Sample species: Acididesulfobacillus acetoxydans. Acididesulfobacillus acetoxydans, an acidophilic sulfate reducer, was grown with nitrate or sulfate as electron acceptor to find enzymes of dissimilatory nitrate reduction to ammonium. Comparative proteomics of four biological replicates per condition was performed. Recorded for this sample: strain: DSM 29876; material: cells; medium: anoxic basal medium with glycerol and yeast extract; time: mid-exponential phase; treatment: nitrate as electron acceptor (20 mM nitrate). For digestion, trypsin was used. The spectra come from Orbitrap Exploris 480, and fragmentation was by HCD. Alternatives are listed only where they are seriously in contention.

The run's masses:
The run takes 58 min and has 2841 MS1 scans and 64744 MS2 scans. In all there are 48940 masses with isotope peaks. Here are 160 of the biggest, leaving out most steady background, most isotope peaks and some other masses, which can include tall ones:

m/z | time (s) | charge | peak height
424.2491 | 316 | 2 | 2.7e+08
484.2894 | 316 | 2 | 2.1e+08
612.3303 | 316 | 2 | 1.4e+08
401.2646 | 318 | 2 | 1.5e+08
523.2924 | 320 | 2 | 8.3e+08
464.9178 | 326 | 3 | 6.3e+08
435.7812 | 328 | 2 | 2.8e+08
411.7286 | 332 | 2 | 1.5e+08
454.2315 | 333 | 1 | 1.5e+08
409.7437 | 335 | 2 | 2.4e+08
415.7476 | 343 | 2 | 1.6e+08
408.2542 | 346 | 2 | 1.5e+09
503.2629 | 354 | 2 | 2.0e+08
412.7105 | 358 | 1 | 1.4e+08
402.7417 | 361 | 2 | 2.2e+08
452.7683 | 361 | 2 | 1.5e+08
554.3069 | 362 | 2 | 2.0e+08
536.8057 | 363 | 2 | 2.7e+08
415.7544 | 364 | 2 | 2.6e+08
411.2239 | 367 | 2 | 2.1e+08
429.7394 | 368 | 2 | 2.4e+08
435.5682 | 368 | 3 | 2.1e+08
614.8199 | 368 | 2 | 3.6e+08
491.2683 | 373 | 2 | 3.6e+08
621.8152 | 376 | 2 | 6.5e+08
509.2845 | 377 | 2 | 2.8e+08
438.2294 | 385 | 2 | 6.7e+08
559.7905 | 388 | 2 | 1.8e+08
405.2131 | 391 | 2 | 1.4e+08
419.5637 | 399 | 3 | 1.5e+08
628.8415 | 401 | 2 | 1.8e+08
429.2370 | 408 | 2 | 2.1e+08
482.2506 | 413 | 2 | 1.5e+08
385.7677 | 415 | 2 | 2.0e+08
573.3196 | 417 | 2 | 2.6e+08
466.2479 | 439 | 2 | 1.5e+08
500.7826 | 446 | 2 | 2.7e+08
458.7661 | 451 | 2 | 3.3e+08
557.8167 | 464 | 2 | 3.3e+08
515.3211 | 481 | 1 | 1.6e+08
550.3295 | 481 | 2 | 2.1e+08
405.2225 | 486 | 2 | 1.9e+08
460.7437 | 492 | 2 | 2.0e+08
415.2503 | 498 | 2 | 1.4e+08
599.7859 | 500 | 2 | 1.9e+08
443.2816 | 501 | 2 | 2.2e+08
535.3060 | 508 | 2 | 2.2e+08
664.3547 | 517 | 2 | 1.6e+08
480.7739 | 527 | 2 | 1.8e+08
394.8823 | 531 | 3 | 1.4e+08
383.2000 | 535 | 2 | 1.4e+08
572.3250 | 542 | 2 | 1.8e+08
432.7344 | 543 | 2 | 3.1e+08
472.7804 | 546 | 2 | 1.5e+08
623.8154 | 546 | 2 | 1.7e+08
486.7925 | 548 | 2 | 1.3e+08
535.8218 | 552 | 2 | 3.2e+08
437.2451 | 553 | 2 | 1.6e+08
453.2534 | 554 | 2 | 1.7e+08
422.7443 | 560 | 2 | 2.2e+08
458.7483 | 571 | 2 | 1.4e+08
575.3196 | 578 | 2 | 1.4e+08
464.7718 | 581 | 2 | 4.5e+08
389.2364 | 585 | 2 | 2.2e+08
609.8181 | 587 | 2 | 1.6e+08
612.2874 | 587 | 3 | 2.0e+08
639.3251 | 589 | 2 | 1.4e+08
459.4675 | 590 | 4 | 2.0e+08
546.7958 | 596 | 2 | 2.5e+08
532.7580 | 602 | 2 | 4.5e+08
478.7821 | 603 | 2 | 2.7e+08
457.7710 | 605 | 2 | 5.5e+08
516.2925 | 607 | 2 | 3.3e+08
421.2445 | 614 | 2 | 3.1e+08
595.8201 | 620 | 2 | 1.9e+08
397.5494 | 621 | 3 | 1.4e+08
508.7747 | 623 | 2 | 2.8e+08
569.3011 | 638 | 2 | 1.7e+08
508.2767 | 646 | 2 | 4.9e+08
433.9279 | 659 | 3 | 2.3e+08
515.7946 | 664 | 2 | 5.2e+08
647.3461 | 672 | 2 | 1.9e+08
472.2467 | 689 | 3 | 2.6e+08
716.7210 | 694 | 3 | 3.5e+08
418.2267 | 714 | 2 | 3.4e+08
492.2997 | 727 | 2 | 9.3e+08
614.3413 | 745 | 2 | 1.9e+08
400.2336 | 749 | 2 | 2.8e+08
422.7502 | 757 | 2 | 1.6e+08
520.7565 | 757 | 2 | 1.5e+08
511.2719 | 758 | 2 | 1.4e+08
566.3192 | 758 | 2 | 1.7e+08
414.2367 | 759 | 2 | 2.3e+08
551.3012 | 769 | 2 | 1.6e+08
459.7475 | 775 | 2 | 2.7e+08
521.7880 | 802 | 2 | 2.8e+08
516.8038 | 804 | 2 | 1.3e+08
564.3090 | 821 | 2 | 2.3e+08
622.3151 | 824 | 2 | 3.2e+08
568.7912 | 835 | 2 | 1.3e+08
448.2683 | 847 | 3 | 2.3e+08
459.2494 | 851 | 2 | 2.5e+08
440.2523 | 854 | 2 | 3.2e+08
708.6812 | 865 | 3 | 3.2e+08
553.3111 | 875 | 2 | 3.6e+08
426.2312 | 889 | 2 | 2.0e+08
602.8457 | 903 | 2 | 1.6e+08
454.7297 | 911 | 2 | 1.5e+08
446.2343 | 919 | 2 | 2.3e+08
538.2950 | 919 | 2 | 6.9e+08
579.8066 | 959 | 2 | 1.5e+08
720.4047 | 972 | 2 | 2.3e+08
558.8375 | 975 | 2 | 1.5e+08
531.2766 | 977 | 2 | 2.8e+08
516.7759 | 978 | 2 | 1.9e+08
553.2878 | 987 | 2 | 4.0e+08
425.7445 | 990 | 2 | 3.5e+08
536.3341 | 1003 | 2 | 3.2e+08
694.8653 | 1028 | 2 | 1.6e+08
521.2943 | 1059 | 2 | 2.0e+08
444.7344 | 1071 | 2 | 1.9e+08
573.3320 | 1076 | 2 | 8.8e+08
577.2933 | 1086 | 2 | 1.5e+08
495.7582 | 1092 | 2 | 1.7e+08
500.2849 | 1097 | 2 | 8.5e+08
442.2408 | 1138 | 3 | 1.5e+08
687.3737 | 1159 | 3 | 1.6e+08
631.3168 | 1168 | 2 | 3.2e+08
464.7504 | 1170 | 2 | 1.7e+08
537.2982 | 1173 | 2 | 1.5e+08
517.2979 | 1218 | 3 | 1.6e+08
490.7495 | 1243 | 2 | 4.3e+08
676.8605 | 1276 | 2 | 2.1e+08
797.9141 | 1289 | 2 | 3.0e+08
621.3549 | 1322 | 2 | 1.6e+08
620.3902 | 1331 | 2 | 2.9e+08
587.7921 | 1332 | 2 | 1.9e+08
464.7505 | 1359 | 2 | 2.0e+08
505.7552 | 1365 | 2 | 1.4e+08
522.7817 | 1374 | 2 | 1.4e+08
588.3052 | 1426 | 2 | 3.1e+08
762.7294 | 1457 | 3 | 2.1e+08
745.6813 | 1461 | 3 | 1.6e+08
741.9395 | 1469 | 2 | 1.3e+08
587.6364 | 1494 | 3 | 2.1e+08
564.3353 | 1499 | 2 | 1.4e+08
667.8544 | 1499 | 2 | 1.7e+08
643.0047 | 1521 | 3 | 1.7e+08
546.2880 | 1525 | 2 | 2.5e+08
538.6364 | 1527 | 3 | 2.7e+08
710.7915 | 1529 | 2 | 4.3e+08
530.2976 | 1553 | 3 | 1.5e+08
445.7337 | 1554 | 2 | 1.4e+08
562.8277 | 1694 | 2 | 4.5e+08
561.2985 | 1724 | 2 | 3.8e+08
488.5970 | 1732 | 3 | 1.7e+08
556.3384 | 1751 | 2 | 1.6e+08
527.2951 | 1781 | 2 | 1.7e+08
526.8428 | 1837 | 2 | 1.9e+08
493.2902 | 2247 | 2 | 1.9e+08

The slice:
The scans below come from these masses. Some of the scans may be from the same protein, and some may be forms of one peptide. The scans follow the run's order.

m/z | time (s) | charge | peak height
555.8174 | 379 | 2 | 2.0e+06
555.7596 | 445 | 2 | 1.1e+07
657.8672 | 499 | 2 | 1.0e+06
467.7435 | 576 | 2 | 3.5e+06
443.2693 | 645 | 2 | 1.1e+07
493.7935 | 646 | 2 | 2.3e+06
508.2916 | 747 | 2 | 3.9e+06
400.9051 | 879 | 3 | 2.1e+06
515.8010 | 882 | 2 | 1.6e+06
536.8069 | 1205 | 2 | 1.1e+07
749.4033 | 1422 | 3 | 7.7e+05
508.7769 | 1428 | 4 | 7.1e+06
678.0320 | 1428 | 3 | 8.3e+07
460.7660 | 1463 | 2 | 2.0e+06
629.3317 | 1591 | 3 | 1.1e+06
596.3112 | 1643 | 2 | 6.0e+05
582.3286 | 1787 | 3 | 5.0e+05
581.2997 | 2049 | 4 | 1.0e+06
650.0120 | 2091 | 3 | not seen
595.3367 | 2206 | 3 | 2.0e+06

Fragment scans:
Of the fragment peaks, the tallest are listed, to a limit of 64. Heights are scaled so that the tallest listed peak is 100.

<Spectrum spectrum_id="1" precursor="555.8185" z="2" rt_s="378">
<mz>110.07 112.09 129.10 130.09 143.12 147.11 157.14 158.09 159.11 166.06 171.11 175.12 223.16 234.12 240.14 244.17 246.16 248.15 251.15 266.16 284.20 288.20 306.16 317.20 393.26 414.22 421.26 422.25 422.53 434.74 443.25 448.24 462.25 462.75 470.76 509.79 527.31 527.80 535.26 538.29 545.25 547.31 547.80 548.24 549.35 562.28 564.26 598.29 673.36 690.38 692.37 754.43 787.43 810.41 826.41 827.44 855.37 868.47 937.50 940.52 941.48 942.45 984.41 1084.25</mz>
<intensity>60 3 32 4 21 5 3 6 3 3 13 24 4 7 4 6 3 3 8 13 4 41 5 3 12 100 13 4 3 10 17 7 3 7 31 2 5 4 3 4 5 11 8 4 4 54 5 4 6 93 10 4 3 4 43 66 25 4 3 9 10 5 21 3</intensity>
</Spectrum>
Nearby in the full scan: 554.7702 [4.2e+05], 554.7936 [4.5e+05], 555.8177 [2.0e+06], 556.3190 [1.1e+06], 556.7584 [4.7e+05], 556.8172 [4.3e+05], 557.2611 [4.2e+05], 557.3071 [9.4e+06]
Interpreted peaks:
H immonium: 110.07
R-17 immonium: 112.09
a(2): 143.12
y(1)-17: 158.09
b(2): 171.11
y(1): 175.12
internal IH-28: 223.16
y(2): 246.16
internal IH: 251.15
internal HK: 266.16
b(3): 284.20
y(3): 317.20
a(4): 393.26
y(7)(2+): 414.22
b(4): 421.26
y(4): 448.24
y(8)-17(2+): 462.25
y(8)(2+): 470.76
y(9)(2+): 527.31
y(5)-17: 545.25
p-17(2+): 547.31
b(5): 549.35
y(5): 562.28
y(6): 690.38
y(7)-17: 810.41
y(7): 827.44
y(8): 940.52
Best match: GLIHKNMAAR (very strong)

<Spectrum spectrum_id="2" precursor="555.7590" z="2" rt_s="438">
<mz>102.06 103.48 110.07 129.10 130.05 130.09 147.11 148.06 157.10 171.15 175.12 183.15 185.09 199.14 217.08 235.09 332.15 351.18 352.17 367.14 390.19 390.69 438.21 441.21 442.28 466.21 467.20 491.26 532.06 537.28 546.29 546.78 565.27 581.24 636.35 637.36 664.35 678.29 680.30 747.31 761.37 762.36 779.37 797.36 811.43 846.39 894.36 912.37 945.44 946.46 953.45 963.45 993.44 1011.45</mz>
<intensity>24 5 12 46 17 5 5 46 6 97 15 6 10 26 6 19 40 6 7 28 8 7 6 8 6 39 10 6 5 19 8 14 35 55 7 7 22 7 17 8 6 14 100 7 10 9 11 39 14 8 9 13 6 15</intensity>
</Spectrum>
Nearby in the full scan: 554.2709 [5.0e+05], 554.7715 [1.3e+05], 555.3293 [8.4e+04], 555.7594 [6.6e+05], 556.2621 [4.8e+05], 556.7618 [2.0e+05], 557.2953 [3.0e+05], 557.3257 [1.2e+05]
Interpreted peaks:
E immonium: 102.06
H immonium: 110.07
y(1)-18: 130.05
y(1): 148.06
internal PS-28: 157.10
a(2): 171.15
internal PS: 185.09
b(2): 199.14
y(2)-18: 217.08
y(2): 235.09
y(3): 332.15
internal NHV: 351.18
internal HVD: 352.17
internal DNH: 367.14
b(7)(2+): 390.19
internal VDNH: 466.21
b(5): 565.27
a(6): 636.35
b(6): 664.35
b(7)-18: 761.37
b(7)-17: 762.36
b(7): 779.37
y(7): 797.36
y(8)-18: 894.36
y(8): 912.37
b(9)-18: 945.44
b(9): 963.45
y(9)-18: 993.44
y(9): 1011.45
Best match: VVDNHVDPSE (very strong)

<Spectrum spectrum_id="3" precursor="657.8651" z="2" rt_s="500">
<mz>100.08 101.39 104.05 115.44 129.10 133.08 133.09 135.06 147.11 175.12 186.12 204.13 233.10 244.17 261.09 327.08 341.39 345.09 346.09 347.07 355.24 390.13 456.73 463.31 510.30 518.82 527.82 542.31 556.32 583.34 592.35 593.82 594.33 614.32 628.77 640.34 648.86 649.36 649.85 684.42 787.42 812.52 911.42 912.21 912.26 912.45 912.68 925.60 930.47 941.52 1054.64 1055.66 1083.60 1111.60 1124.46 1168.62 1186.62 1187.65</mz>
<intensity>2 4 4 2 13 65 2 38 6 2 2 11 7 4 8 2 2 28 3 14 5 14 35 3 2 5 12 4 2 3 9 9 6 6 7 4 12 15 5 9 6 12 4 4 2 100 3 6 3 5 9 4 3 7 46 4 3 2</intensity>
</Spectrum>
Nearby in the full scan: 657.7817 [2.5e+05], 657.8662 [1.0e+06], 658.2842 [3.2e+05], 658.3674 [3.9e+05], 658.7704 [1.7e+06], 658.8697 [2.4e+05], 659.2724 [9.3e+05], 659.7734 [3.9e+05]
Interpreted peaks:
M immonium: 104.05
y(1)-18: 129.10
y(1): 147.11
y(2)-18: 186.12
y(2): 204.13
a(2): 233.10
b(2): 261.09
b(3): 390.13
y(10)-18(2+): 518.82
y(10)(2+): 527.82
y(11)-18(2+): 583.34
y(11)(2+): 592.35
p-18(2+): 648.86
p-18(2+) M+1: 649.36
y(7): 684.42
b(6): 787.42
y(8): 812.52
y(9): 925.60
y(10): 1054.64
a(10): 1083.60
b(10): 1111.60
b(11): 1168.62
Best match: MEEIKRPAGVGK (very strong)

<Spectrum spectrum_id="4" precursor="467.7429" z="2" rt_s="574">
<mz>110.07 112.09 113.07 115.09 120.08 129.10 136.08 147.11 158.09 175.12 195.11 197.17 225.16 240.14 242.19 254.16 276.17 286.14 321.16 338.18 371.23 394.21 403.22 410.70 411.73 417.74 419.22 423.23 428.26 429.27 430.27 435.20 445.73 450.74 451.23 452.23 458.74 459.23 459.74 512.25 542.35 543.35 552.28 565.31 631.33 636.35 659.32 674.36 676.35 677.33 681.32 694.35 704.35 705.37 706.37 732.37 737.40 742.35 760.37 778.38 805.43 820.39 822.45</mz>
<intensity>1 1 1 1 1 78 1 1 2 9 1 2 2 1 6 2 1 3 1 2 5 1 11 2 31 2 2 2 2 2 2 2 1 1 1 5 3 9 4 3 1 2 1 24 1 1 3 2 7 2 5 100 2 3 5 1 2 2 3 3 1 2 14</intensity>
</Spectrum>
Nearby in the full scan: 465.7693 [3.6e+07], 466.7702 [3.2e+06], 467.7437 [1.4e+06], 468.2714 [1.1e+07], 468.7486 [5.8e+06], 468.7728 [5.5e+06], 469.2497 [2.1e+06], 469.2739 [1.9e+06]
Interpreted peaks:
R-17 immonium: 112.09
F immonium: 120.08
y(1)-17: 158.09
y(1): 175.12
b(2): 254.16
y(2): 276.17
b(5)-18(2+): 321.16
y(6)-17(2+): 410.70
y(6)(2+): 419.22
y(3): 423.23
p-18(2+): 458.74
p-17(2+): 459.23
b(4): 512.25
y(4): 552.28
a(5): 631.33
b(5): 659.32
y(5): 681.32
a(6): 732.37
b(6)-18: 742.35
b(6): 760.37
y(6)-17: 820.39
Best match: PREEFTR (strong)

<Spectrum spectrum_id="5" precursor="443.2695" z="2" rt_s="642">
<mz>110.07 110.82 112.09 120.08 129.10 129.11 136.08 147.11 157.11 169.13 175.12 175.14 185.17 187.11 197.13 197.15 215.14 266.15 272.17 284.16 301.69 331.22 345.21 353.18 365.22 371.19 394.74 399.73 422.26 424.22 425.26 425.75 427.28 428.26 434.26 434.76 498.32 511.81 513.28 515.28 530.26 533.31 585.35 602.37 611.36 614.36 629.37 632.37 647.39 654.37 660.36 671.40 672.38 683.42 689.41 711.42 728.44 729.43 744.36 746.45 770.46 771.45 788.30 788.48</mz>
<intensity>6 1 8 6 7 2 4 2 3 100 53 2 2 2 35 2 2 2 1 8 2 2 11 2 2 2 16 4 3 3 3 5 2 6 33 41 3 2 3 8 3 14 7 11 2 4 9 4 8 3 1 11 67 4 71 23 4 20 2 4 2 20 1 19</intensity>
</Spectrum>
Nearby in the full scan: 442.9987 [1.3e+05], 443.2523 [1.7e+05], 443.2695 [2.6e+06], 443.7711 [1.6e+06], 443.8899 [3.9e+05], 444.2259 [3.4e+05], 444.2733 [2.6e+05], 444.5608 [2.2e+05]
Interpreted peaks:
R-17 immonium: 112.09
R immonium: 129.11
y(1)-18: 157.11
a(2): 169.13
y(1): 175.12
internal VS: 187.11
b(2): 197.13
b(3)-18: 266.15
b(3): 284.16
y(5)(2+): 301.69
y(2): 331.22
y(6)(2+): 345.21
b(4)-18: 353.18
y(7)(2+): 394.74
b(5)-18: 424.22
y(3)-17: 427.28
internal SALR: 428.26
p-18(2+): 434.26
p-17(2+): 434.76
y(4)-17: 498.32
y(5)-17: 585.35
y(5): 602.37
y(6)-18: 671.40
y(6)-17: 672.38
a(7): 683.42
y(6): 689.41
b(7): 711.42
y(7)-18: 770.46
y(7)-17: 771.45
y(7): 788.48
Best match: PVSSALRR (very strong)

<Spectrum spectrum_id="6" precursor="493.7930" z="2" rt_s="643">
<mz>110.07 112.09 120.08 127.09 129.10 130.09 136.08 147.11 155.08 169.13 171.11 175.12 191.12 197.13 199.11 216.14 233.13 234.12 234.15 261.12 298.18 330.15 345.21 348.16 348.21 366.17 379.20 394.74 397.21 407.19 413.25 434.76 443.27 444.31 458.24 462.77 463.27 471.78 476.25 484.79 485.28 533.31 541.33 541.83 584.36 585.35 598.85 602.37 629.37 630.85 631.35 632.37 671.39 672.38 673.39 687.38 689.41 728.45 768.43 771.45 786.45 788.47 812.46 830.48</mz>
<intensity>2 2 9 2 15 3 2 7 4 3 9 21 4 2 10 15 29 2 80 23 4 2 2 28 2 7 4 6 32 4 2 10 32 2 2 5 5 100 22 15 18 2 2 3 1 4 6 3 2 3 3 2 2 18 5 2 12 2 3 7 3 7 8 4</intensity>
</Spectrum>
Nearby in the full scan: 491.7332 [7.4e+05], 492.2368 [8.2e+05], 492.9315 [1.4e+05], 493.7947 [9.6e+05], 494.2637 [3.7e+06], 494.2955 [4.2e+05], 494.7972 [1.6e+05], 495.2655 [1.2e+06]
Relative to scan 5, this peptide measures about 101.05 Da heavier. The two peak together, so the shorter may have broken off the longer in the ion source. Recurring here: scan 5's y(1), y(5), y(6), y(6)(2+), y(7) and y(7)(2+). Shifted by that mass: that scan's b(2) to 298.18 (b(3) here), b(7) to 812.46 (b(8) here).
Interpreted peaks:
R-17 immonium: 112.09
a(2): 171.11
y(1): 175.12
b(2): 199.11
b(3): 298.18
y(6)(2+): 345.21
y(7)(2+): 394.74
y(8)-17(2+): 434.76
y(8)(2+): 443.27
y(3): 444.31
p-18(2+): 484.79
p-17(2+): 485.28
y(5)-18: 584.36
y(5)-17: 585.35
y(5): 602.37
y(6)-18: 671.39
y(6)-17: 672.38
y(6): 689.41
y(7)-17: 771.45
y(7): 788.47
b(8): 812.46
Best match: TPVSSALRR (very strong)

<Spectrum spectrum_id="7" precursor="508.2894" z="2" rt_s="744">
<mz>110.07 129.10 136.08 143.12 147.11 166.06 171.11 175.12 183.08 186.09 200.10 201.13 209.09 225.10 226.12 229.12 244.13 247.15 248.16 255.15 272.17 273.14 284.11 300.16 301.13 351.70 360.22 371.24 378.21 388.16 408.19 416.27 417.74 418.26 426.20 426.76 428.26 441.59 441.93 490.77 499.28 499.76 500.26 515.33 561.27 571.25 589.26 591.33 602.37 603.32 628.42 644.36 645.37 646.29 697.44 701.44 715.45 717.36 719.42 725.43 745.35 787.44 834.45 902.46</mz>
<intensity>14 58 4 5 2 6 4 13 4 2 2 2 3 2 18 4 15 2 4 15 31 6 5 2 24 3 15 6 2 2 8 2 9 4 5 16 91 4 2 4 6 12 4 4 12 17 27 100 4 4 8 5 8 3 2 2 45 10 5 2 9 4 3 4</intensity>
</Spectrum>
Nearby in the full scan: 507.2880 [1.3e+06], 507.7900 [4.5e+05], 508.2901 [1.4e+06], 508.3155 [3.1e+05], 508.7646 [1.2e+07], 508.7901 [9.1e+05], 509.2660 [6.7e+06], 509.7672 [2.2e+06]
Interpreted peaks:
H immonium: 110.07
Y immonium: 136.08
y(1): 175.12
a(2): 273.14
b(2): 301.13
b(3): 388.16
y(3): 416.27
y(7)(2+): 426.76
p-18(2+): 499.28
y(4): 515.33
y(5): 628.42
y(6)-18: 697.44
y(6): 715.45
Best match: YHSLVLQR (very strong)

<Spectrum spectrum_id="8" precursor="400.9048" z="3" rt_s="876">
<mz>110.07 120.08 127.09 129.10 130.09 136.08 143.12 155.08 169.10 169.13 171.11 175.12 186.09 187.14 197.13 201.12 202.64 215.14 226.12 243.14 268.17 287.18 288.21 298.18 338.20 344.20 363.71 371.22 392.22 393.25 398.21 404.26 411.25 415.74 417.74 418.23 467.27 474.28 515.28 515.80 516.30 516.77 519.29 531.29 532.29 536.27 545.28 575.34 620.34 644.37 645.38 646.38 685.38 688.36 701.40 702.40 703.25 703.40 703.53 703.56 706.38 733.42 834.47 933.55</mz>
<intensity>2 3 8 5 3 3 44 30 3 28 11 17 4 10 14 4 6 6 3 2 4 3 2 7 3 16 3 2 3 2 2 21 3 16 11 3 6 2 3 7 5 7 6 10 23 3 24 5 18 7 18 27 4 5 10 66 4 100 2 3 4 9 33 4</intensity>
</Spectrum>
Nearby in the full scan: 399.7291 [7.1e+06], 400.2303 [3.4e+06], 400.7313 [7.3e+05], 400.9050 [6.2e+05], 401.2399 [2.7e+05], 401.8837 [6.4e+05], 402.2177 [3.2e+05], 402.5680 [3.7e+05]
Interpreted peaks:
y(1)-18: 129.10
y(1)-17: 130.09
a(2): 143.12
b(2): 171.11
y(3)(2+): 202.64
b(3): 268.17
internal PVT: 298.18
y(9)(3+): 344.20
y(3): 404.26
y(7)(2+): 417.74
y(8)(2+): 467.27
y(9)(2+): 515.80
y(4): 519.29
y(5): 620.34
y(6): 733.42
y(7): 834.47
y(8): 933.55
Best match: GLPVTITDTRK (very strong)

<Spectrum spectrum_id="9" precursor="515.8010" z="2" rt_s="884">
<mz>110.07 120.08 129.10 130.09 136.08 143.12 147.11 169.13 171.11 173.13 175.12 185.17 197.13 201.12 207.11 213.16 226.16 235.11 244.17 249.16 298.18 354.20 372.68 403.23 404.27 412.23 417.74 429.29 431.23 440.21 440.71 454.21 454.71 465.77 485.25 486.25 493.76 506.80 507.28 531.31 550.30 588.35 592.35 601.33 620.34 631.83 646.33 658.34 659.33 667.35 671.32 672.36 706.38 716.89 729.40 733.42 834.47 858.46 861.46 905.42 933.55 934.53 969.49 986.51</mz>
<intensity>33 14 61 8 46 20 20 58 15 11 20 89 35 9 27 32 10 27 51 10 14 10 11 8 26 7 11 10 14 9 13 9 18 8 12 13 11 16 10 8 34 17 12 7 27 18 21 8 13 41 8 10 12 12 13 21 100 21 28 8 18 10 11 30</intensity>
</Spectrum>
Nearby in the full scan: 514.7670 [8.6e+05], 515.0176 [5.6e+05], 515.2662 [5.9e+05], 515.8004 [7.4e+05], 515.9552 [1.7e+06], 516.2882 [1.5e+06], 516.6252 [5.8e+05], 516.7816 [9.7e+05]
Compared with scan 8, this peptide measures about 170.11 Da lighter. Recurring here: that scan's y(3), y(5), y(6), y(7), y(7)(2+) and y(8).
Interpreted peaks:
y(1)-18: 129.10
y(1)-17: 130.09
y(1): 147.11
a(2): 169.13
b(2): 197.13
b(3): 298.18
y(3): 404.27
y(7)(2+): 417.74
p-18(2+): 506.80
p-17(2+): 507.28
y(5): 620.34
y(6): 733.42
y(7): 834.47
y(8): 933.55
Best match: PVTITDTRK (very strong)

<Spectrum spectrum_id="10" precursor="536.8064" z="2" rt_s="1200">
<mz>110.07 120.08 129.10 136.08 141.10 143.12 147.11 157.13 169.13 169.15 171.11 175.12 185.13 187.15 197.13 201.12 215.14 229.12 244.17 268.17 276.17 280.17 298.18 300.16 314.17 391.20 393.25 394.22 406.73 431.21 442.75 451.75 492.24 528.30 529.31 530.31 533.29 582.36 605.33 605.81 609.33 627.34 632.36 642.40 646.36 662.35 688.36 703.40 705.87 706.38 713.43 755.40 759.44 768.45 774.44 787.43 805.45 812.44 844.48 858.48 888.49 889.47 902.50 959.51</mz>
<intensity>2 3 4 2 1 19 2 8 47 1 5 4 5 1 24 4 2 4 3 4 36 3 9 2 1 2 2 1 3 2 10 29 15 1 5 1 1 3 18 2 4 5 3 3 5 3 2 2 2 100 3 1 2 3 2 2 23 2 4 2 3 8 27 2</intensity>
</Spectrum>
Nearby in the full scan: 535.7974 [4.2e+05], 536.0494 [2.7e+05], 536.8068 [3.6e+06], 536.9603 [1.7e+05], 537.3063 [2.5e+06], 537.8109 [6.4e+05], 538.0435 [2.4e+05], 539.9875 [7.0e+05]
Compared with scan 8, this peptide measures about 128.09 Da lighter. Recurring here: that scan's b(2) and b(3). Moved by the same mass: scan 8's y(3) to 276.17 (y(2) here), y(4) to 391.20 (y(3) here), y(5) to 492.24 (y(4) here), y(6) to 605.33 (y(5) here), y(7) to 706.38 (y(6) here).
Interpreted peaks:
a(2): 143.12
internal PV-28: 169.13
b(2): 171.11
y(1): 175.12
internal TI-28: 187.15
internal PV: 197.13
internal VT: 201.12
internal TI: 215.14
b(3): 268.17
y(2): 276.17
internal PVT-18: 280.17
internal PVT: 298.18
y(3): 391.20
y(7)-18(2+): 394.22
internal TITD: 431.21
y(8)-18(2+): 442.75
y(8)(2+): 451.75
y(4): 492.24
y(5): 605.33
internal PVTITD: 627.34
y(6)-18: 688.36
y(6): 706.38
y(7)-18: 787.43
y(7): 805.45
y(8): 902.50
Best match: GLPVTITDTR (very strong)
Looks chimeric with: AIDAAVGDLTK, 2+, precursor 537.30. Ions: y(1) 147.11, b(2) 185.13, b(3) 300.16, y(5) 533.29, y(6) 632.36, y(7) 703.40, y(8) 774.44, y(9) 889.47

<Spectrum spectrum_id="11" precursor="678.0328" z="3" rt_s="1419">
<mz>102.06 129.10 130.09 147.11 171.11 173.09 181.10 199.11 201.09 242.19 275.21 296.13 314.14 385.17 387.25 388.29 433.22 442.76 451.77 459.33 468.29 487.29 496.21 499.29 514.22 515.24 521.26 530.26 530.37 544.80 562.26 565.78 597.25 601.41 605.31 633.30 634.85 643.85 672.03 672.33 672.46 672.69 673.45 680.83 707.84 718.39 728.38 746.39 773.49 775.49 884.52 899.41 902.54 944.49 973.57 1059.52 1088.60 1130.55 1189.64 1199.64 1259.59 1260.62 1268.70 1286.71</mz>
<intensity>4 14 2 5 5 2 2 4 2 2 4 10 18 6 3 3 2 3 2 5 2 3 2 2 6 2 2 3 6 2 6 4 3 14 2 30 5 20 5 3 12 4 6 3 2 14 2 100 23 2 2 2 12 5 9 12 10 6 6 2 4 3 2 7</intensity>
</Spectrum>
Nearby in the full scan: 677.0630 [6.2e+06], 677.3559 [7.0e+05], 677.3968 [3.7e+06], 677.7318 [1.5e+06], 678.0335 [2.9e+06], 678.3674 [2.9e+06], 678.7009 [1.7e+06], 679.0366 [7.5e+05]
Interpreted peaks:
E immonium: 102.06
y(1)-18: 129.10
y(1)-17: 130.09
y(1): 147.11
internal PT-28: 171.11
internal TA: 173.09
internal PT-18: 181.10
internal PT: 199.11
internal EA: 201.09
internal LK: 242.19
y(2): 275.21
internal PTD-18: 296.13
internal PTD: 314.14
internal PTDA: 385.17
y(8)(2+): 387.25
y(3): 388.29
b(3): 433.22
y(9)-18(2+): 442.76
y(9)(2+): 451.77
y(4): 459.33
y(10)(2+): 487.29
internal PTDAE: 514.22
b(9)-18(2+): 521.26
b(9)(2+): 530.26
y(5): 530.37
y(11)(2+): 544.80
b(4): 562.26
b(10)(2+): 565.78
y(6): 601.41
a(5): 605.31
b(5): 633.30
y(13)-18(2+): 634.85
y(13)(2+): 643.85
p-18(3+): 672.03
b(12)(2+): 680.83
a(6): 718.39
b(6)-18: 728.38
b(6): 746.39
y(8): 773.49
y(9)-18: 884.52
y(9): 902.54
b(8): 944.49
y(10): 973.57
b(9): 1059.52
y(11): 1088.60
b(10): 1130.55
y(12): 1189.64
b(11): 1259.59
y(13)-18: 1268.70
y(13): 1286.71
Best match: RFEEALPTDAETAAAALKK (very strong)

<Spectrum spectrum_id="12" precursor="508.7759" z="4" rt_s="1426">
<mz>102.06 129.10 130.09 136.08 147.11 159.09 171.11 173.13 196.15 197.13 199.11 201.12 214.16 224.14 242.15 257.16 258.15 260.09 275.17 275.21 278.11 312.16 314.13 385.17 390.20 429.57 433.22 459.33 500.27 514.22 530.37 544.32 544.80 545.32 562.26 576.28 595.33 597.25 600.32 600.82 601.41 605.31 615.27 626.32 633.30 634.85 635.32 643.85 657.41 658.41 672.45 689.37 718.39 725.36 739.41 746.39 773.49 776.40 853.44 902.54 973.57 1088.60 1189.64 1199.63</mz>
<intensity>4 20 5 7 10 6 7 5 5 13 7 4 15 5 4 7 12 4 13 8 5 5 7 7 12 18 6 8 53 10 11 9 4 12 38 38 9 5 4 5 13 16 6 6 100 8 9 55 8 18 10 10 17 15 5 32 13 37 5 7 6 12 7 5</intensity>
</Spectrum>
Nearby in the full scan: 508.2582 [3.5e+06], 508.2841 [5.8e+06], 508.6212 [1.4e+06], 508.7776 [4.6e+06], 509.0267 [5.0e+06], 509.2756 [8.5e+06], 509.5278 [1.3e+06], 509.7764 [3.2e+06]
The same neutral mass as scan 11, in a different charge state and at about the same time. Recurring here: scan 11's y(5), y(6), y(8), y(9), y(10), y(11), y(11)(2+) and y(13)(2+).
Interpreted peaks:
E immonium: 102.06
y(1)-18: 129.10
y(1)-17: 130.09
y(1): 147.11
internal PT-28: 171.11
internal PT: 199.11
y(2): 275.21
internal PTD: 314.13
internal PTDA: 385.17
y(13)(3+): 429.57
b(3): 433.22
y(4): 459.33
internal PTDAE: 514.22
y(5): 530.37
y(11)(2+): 544.80
b(4): 562.26
y(12)(2+): 595.33
y(6): 601.41
a(5): 605.31
b(5): 633.30
y(13)-18(2+): 634.85
y(13)(2+): 643.85
y(7): 672.45
a(6): 718.39
b(6): 746.39
y(8): 773.49
y(9): 902.54
y(10): 973.57
y(11): 1088.60
Best match: RFEEALPTDAETAAAALKK (very strong)

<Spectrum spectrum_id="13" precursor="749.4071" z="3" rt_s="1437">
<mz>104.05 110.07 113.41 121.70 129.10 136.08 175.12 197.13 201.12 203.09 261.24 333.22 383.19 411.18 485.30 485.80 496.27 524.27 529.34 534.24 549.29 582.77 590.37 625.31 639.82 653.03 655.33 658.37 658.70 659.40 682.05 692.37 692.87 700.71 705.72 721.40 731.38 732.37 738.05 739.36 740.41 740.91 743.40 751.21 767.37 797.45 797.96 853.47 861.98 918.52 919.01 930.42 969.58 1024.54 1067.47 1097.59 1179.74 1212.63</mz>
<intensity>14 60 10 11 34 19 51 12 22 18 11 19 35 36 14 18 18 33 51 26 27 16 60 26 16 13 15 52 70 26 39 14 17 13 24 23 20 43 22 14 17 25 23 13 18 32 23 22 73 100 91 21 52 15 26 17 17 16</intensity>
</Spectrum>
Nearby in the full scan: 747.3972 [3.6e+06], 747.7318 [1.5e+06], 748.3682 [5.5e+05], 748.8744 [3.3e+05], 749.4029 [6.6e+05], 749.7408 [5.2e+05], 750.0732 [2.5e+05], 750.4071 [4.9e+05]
Interpreted peaks:
M immonium: 104.05
H immonium: 110.07
Y immonium: 136.08
y(1): 175.12
internal PV: 197.13
internal VT: 201.12
b(2): 203.09
a(4): 383.19
b(4): 411.18
y(8)(2+): 485.30
y(8)(2+) M+1: 485.80
b(5): 524.27
b(9)(2+): 534.24
b(10)(2+): 582.77
y(10)(2+): 590.37
y(16)(3+): 658.37
y(16)(3+) M+1: 658.70
y(17)(3+): 682.05
a(7): 739.36
p-18(3+): 743.40
b(7): 767.37
y(13)(2+): 797.45
y(14)-17(2+): 853.47
y(14)(2+): 861.98
y(15)(2+): 918.52
b(8): 930.42
y(8): 969.58
b(9): 1067.47
y(10): 1179.74
Best match: MAAHLENYHPLPVTLEVRR (very strong)

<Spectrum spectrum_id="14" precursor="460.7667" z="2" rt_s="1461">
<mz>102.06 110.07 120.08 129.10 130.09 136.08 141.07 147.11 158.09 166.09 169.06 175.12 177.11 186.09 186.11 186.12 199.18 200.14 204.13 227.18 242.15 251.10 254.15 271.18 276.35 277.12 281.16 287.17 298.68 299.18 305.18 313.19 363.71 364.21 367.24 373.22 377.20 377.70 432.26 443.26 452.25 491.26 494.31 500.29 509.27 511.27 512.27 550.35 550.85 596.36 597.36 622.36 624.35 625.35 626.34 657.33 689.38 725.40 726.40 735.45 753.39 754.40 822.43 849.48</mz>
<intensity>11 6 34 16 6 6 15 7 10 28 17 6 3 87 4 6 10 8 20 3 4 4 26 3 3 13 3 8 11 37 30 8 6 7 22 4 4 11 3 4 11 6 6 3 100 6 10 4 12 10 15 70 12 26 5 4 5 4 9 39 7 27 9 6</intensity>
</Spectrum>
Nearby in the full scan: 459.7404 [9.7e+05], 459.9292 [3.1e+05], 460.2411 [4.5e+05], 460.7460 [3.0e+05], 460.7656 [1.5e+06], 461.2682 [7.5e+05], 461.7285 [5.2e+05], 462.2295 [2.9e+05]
Interpreted peaks:
F immonium: 120.08
y(1)-18: 129.10
y(1)-17: 130.09
y(1): 147.11
a(2): 158.09
b(2)-17: 169.06
b(2): 186.09
y(2)-18: 186.12
internal LL-28: 199.18
y(2): 204.13
internal LL: 227.18
a(3): 271.18
y(3)-18: 287.17
b(3): 299.18
y(3): 305.18
y(4): 452.25
y(5)-18: 491.26
y(5): 509.27
y(6): 622.36
y(7): 735.45
y(8): 849.48
Best match: ANLLGFTGK (very strong)

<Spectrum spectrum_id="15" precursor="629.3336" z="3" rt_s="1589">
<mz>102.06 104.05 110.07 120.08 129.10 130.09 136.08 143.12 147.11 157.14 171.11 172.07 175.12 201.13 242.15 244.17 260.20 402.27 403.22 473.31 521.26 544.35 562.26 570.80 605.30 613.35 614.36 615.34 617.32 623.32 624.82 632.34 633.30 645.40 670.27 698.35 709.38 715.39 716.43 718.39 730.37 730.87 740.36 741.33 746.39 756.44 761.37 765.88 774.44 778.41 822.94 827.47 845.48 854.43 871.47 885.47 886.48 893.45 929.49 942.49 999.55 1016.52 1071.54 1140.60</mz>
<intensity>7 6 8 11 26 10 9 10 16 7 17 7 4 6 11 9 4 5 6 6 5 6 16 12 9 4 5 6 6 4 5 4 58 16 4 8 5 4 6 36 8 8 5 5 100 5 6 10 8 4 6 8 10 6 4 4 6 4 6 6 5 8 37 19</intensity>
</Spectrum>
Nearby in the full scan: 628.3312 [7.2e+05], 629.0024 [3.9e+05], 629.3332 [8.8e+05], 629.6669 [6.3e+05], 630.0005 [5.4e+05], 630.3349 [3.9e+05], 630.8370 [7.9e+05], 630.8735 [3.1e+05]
Relative to scan 12, the neutral mass is about 146.10 Da lighter. Shared peaks include that scan's b(4), b(5), b(6) and y(1). Moved by the same mass, divided by the ion's charge: scan 12's y(11) to 942.49 (y(10) here), y(13)(2+) to 570.80 (y(12)(2+) here).
Interpreted peaks:
E immonium: 102.06
F immonium: 120.08
y(1)-18: 129.10
y(1)-17: 130.09
y(1): 147.11
y(2): 260.20
y(4): 402.27
y(5): 473.31
b(9)(2+): 521.26
y(6): 544.35
b(4): 562.26
y(12)(2+): 570.80
a(5): 605.30
p-18(3+): 623.32
b(5): 633.30
y(7): 645.40
a(6): 718.39
b(6): 746.39
y(8)-18: 756.44
y(8): 774.44
y(9)-18: 827.47
y(9): 845.48
y(10): 942.49
y(12): 1140.60
Best match: RFEEALPTD(-h2o)AETAAAALK (weak); or RFEEALPT(-h2o)DAETAAAALK (very weak)
Positional isomers that this scan does not fully resolve.

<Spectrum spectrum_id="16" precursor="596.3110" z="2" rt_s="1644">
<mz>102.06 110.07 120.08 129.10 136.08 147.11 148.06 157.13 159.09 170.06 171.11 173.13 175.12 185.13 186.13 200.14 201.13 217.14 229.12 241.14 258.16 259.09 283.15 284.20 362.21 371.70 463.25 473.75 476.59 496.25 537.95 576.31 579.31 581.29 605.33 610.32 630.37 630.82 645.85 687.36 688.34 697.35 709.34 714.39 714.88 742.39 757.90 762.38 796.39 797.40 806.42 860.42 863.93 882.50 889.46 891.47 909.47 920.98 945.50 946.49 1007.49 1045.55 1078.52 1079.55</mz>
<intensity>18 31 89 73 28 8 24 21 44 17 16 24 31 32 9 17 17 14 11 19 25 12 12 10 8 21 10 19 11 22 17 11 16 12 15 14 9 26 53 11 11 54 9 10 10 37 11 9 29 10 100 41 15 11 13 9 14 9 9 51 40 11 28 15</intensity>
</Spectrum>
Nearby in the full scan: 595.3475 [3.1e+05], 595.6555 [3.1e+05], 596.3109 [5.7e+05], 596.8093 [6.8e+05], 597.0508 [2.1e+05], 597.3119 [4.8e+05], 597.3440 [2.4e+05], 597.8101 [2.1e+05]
Interpreted peaks:
F immonium: 120.08
y(1)-18: 129.10
Y immonium: 136.08
y(1): 147.11
a(2): 157.13
b(2): 185.13
y(2)-18: 200.14
y(2)-17: 201.13
y(4): 362.21
y(5): 463.25
y(6): 610.32
y(7): 697.35
y(8): 860.42
y(9): 1007.49
y(10): 1078.52
Best match: IAFYSFTGSAK (very strong)

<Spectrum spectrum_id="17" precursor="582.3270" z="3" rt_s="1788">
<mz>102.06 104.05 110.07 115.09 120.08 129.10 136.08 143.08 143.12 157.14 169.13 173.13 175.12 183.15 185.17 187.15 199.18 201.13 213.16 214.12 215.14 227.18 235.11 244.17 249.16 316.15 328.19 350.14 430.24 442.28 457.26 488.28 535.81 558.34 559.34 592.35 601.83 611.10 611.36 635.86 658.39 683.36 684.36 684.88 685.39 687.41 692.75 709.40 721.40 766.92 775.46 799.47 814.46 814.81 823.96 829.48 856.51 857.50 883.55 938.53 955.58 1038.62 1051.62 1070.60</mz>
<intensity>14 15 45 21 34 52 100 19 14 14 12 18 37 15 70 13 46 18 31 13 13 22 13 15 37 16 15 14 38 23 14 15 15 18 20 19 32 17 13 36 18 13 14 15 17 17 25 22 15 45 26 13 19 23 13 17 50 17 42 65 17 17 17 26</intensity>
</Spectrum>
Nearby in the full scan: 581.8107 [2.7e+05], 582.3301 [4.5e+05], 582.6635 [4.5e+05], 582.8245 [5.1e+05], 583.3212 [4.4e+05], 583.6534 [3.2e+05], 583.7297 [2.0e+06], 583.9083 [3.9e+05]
Interpreted peaks:
F immonium: 120.08
y(1): 175.12
a(2): 185.17
b(2): 213.16
internal SLD: 316.15
b(3): 328.19
internal DFS: 350.14
y(4): 430.24
b(4)-18: 457.26
y(10)(2+): 535.81
y(5): 558.34
y(11)(2+): 592.35
y(12)(2+): 635.86
y(13)(2+): 709.40
y(14)(2+): 766.92
y(7): 799.47
y(15)-18(2+): 814.46
y(8): 856.51
y(9): 955.58
y(10): 1070.60
Best match: VLDFSLDVGQIKPSAR (very strong)

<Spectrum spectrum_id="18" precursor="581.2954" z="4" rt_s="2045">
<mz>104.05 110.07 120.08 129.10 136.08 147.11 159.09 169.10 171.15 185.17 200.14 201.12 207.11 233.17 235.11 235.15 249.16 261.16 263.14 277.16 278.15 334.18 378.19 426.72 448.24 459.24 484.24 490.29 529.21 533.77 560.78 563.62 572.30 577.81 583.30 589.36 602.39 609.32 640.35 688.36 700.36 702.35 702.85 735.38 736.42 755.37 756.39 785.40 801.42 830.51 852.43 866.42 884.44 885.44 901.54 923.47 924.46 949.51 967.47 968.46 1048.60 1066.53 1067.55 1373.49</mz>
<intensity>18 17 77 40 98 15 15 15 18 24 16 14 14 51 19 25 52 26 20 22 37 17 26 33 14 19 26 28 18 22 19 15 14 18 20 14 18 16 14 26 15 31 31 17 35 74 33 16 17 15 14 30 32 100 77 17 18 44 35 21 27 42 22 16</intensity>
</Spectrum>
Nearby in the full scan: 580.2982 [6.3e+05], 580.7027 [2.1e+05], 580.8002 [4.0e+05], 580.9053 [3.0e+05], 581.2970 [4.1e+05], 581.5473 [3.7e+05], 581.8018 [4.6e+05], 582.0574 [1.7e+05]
Interpreted peaks:
M immonium: 104.05
H immonium: 110.07
F immonium: 120.08
y(1)-18: 129.10
Y immonium: 136.08
y(1): 147.11
y(2): 278.15
internal AYV: 334.18
b(6)(2+): 378.19
b(7)(2+): 426.72
y(8)(2+): 484.24
internal HEFD: 529.21
y(9)(2+): 533.77
y(10)(2+): 583.30
b(5): 640.35
y(12)(2+): 700.36
y(6): 735.38
b(6): 755.37
b(14)-18(2+): 785.40
b(7): 852.43
y(7): 866.42
b(8): 923.47
b(8) M+1: 924.46
y(8): 967.47
y(9): 1066.53
Best match: LIHEFDPAAYVVTMDVKDMK (very strong)

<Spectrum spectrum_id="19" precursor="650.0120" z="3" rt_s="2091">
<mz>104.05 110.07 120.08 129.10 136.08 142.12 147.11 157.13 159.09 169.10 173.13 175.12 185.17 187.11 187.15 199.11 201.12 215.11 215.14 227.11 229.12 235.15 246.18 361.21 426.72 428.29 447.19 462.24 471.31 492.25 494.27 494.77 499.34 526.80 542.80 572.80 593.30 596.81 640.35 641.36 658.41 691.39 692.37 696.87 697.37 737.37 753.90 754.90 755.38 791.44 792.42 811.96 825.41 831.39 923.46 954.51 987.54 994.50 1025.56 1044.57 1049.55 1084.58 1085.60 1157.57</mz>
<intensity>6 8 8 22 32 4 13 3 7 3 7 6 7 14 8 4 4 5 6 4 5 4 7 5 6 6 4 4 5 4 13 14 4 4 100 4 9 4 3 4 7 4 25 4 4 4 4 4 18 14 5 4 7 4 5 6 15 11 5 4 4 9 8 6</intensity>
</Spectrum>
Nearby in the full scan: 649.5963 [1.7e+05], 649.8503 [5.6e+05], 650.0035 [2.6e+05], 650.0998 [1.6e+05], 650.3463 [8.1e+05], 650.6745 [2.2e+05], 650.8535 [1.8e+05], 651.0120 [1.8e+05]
Compared with scan 18, this peptide measures about 374.14 Da lighter. Recurring here: that scan's b(5), b(6), b(7)(2+), b(8) and y(1).
Interpreted peaks:
M immonium: 104.05
H immonium: 110.07
F immonium: 120.08
y(1)-18: 129.10
Y immonium: 136.08
y(1): 147.11
y(2): 246.18
y(3): 361.21
b(7)(2+): 426.72
internal VTMD: 447.19
b(8)(2+): 462.24
y(4): 492.25
y(5): 593.30
b(5): 640.35
y(6): 692.37
b(6)-18: 737.37
b(6): 755.38
y(7): 791.44
b(8): 923.46
y(8): 954.51
b(9): 994.50
b(10): 1157.57
Best match: LIHEFDPAAYVVTMDVK (strong)

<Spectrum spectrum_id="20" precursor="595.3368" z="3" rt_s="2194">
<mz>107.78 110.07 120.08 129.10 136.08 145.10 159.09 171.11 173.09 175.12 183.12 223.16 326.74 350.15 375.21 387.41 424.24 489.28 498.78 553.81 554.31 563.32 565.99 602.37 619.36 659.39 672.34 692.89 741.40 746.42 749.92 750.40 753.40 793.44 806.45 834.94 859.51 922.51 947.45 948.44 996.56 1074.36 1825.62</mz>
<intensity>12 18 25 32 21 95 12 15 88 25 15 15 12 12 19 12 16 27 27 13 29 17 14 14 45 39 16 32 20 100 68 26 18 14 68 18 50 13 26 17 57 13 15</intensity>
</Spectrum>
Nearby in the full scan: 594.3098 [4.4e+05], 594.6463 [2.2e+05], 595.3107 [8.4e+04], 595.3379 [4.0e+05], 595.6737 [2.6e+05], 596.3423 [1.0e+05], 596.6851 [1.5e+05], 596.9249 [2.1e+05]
Interpreted peaks:
H immonium: 110.07
F immonium: 120.08
a(2): 145.10
internal GI: 171.11
b(2): 173.09
y(1): 175.12
internal LNF: 375.21
y(5): 489.28
y(10)(2+): 498.78
y(11)-18(2+): 553.81
b(10)-18(2+): 554.31
b(10)(2+): 563.32
y(6): 602.37
y(12)(2+): 619.36
y(7): 659.39
y(13)(2+): 692.89
y(14)-17(2+): 741.40
y(8): 746.42
y(14)(2+): 749.92
y(15)(2+): 806.45
y(9): 859.51
y(10): 996.56
Best match: TALNFLQHLSGIATAAR (very strong)

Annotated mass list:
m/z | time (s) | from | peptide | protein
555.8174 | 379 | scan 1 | GLIHKNMAAR | rpsT
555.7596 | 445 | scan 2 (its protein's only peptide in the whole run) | VVDNHVDPSE | DUF2512 family protein (A0A8S0W281) (rests on one peptide)
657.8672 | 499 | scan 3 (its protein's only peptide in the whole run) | MEEIKRPAGVGK | Rieske (2Fe-2S) iron-sulfur domain protein (A0A8S0W6Q6) (rests on one peptide)
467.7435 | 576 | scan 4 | PREEFTR | Uncharacterized protein (A0A8S0XD71)
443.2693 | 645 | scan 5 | PVSSALRR | Uncharacterized protein (A0A8S0XD71)
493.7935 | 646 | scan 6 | TPVSSALRR | Uncharacterized protein (A0A8S0XD71)
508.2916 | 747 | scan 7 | YHSLVLQR | aminodeoxychorismate synthase (A0A8S0WNA5)
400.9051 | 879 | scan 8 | GLPVTITDTRK | Probable nicotinate-nucleotide pyrophosphorylase [carboxylating] (A0A8S0WE80)
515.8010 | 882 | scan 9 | PVTITDTRK | Probable nicotinate-nucleotide pyrophosphorylase [carboxylating] (A0A8S0WE80)
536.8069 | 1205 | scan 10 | GLPVTITDTR | Probable nicotinate-nucleotide pyrophosphorylase [carboxylating] (A0A8S0WE80)
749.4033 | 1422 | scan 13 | MAAHLENYHPLPVTLEVRR | Uncharacterized protein (A0A8S0XD71)
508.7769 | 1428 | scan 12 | RFEEALPTDAETAAAALKK | rpsT
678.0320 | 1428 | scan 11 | RFEEALPTDAETAAAALKK | rpsT
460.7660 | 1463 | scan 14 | ANLLGFTGK | Citrate lyase beta subunit-like (A0A8S0WZH4)
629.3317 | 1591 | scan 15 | RFEEALPTD(-h2o)AETAAAALK (site uncertain) | rpsT
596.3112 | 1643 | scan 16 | IAFYSFTGSAK | 3-sulfolactaldehyde dehydrogenase (A0A8S0W4R4)
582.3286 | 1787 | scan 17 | VLDFSLDVGQIKPSAR | Probable nicotinate-nucleotide pyrophosphorylase [carboxylating] (A0A8S0WE80)
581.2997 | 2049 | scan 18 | LIHEFDPAAYVVTMDVKDMK | Uncharacterized protein conserved in bacteria (DUF2179) (A0A8S0WAC4)
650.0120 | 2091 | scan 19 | LIHEFDPAAYVVTMDVK | Uncharacterized protein conserved in bacteria (DUF2179) (A0A8S0WAC4)
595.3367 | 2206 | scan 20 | TALNFLQHLSGIATAAR | Probable nicotinate-nucleotide pyrophosphorylase [carboxylating] (A0A8S0WE80)

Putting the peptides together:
- Scans 1, 11, 12 and 15: 3 peptides of Small ribosomal subunit protein bS20 (rpsT, A0A8S0W616). These scans cover residues 34-52 and 64-73 of its 90 residues.
- Scans 4, 5, 6 and 13: 4 peptides of Uncharacterized protein (DEACI_4019, A0A8S0XD71). These scans cover residues 57-63, 76-94 and 99-107 of its 112 residues.
- Scans 8, 9, 10, 17 and 20: 5 peptides of Probable nicotinate-nucleotide pyrophosphorylase [carboxylating] (DEACI_0556, A0A8S0WE80). These scans cover residues 98-114, 122-132 and 268-283 of its 297 residues.
- Scans 18 and 19: 2 peptides of Uncharacterized protein conserved in bacteria (DUF2179) (DEACI_4152, A0A8S0WAC4). These scans cover residues 146-165 of its 165 residues.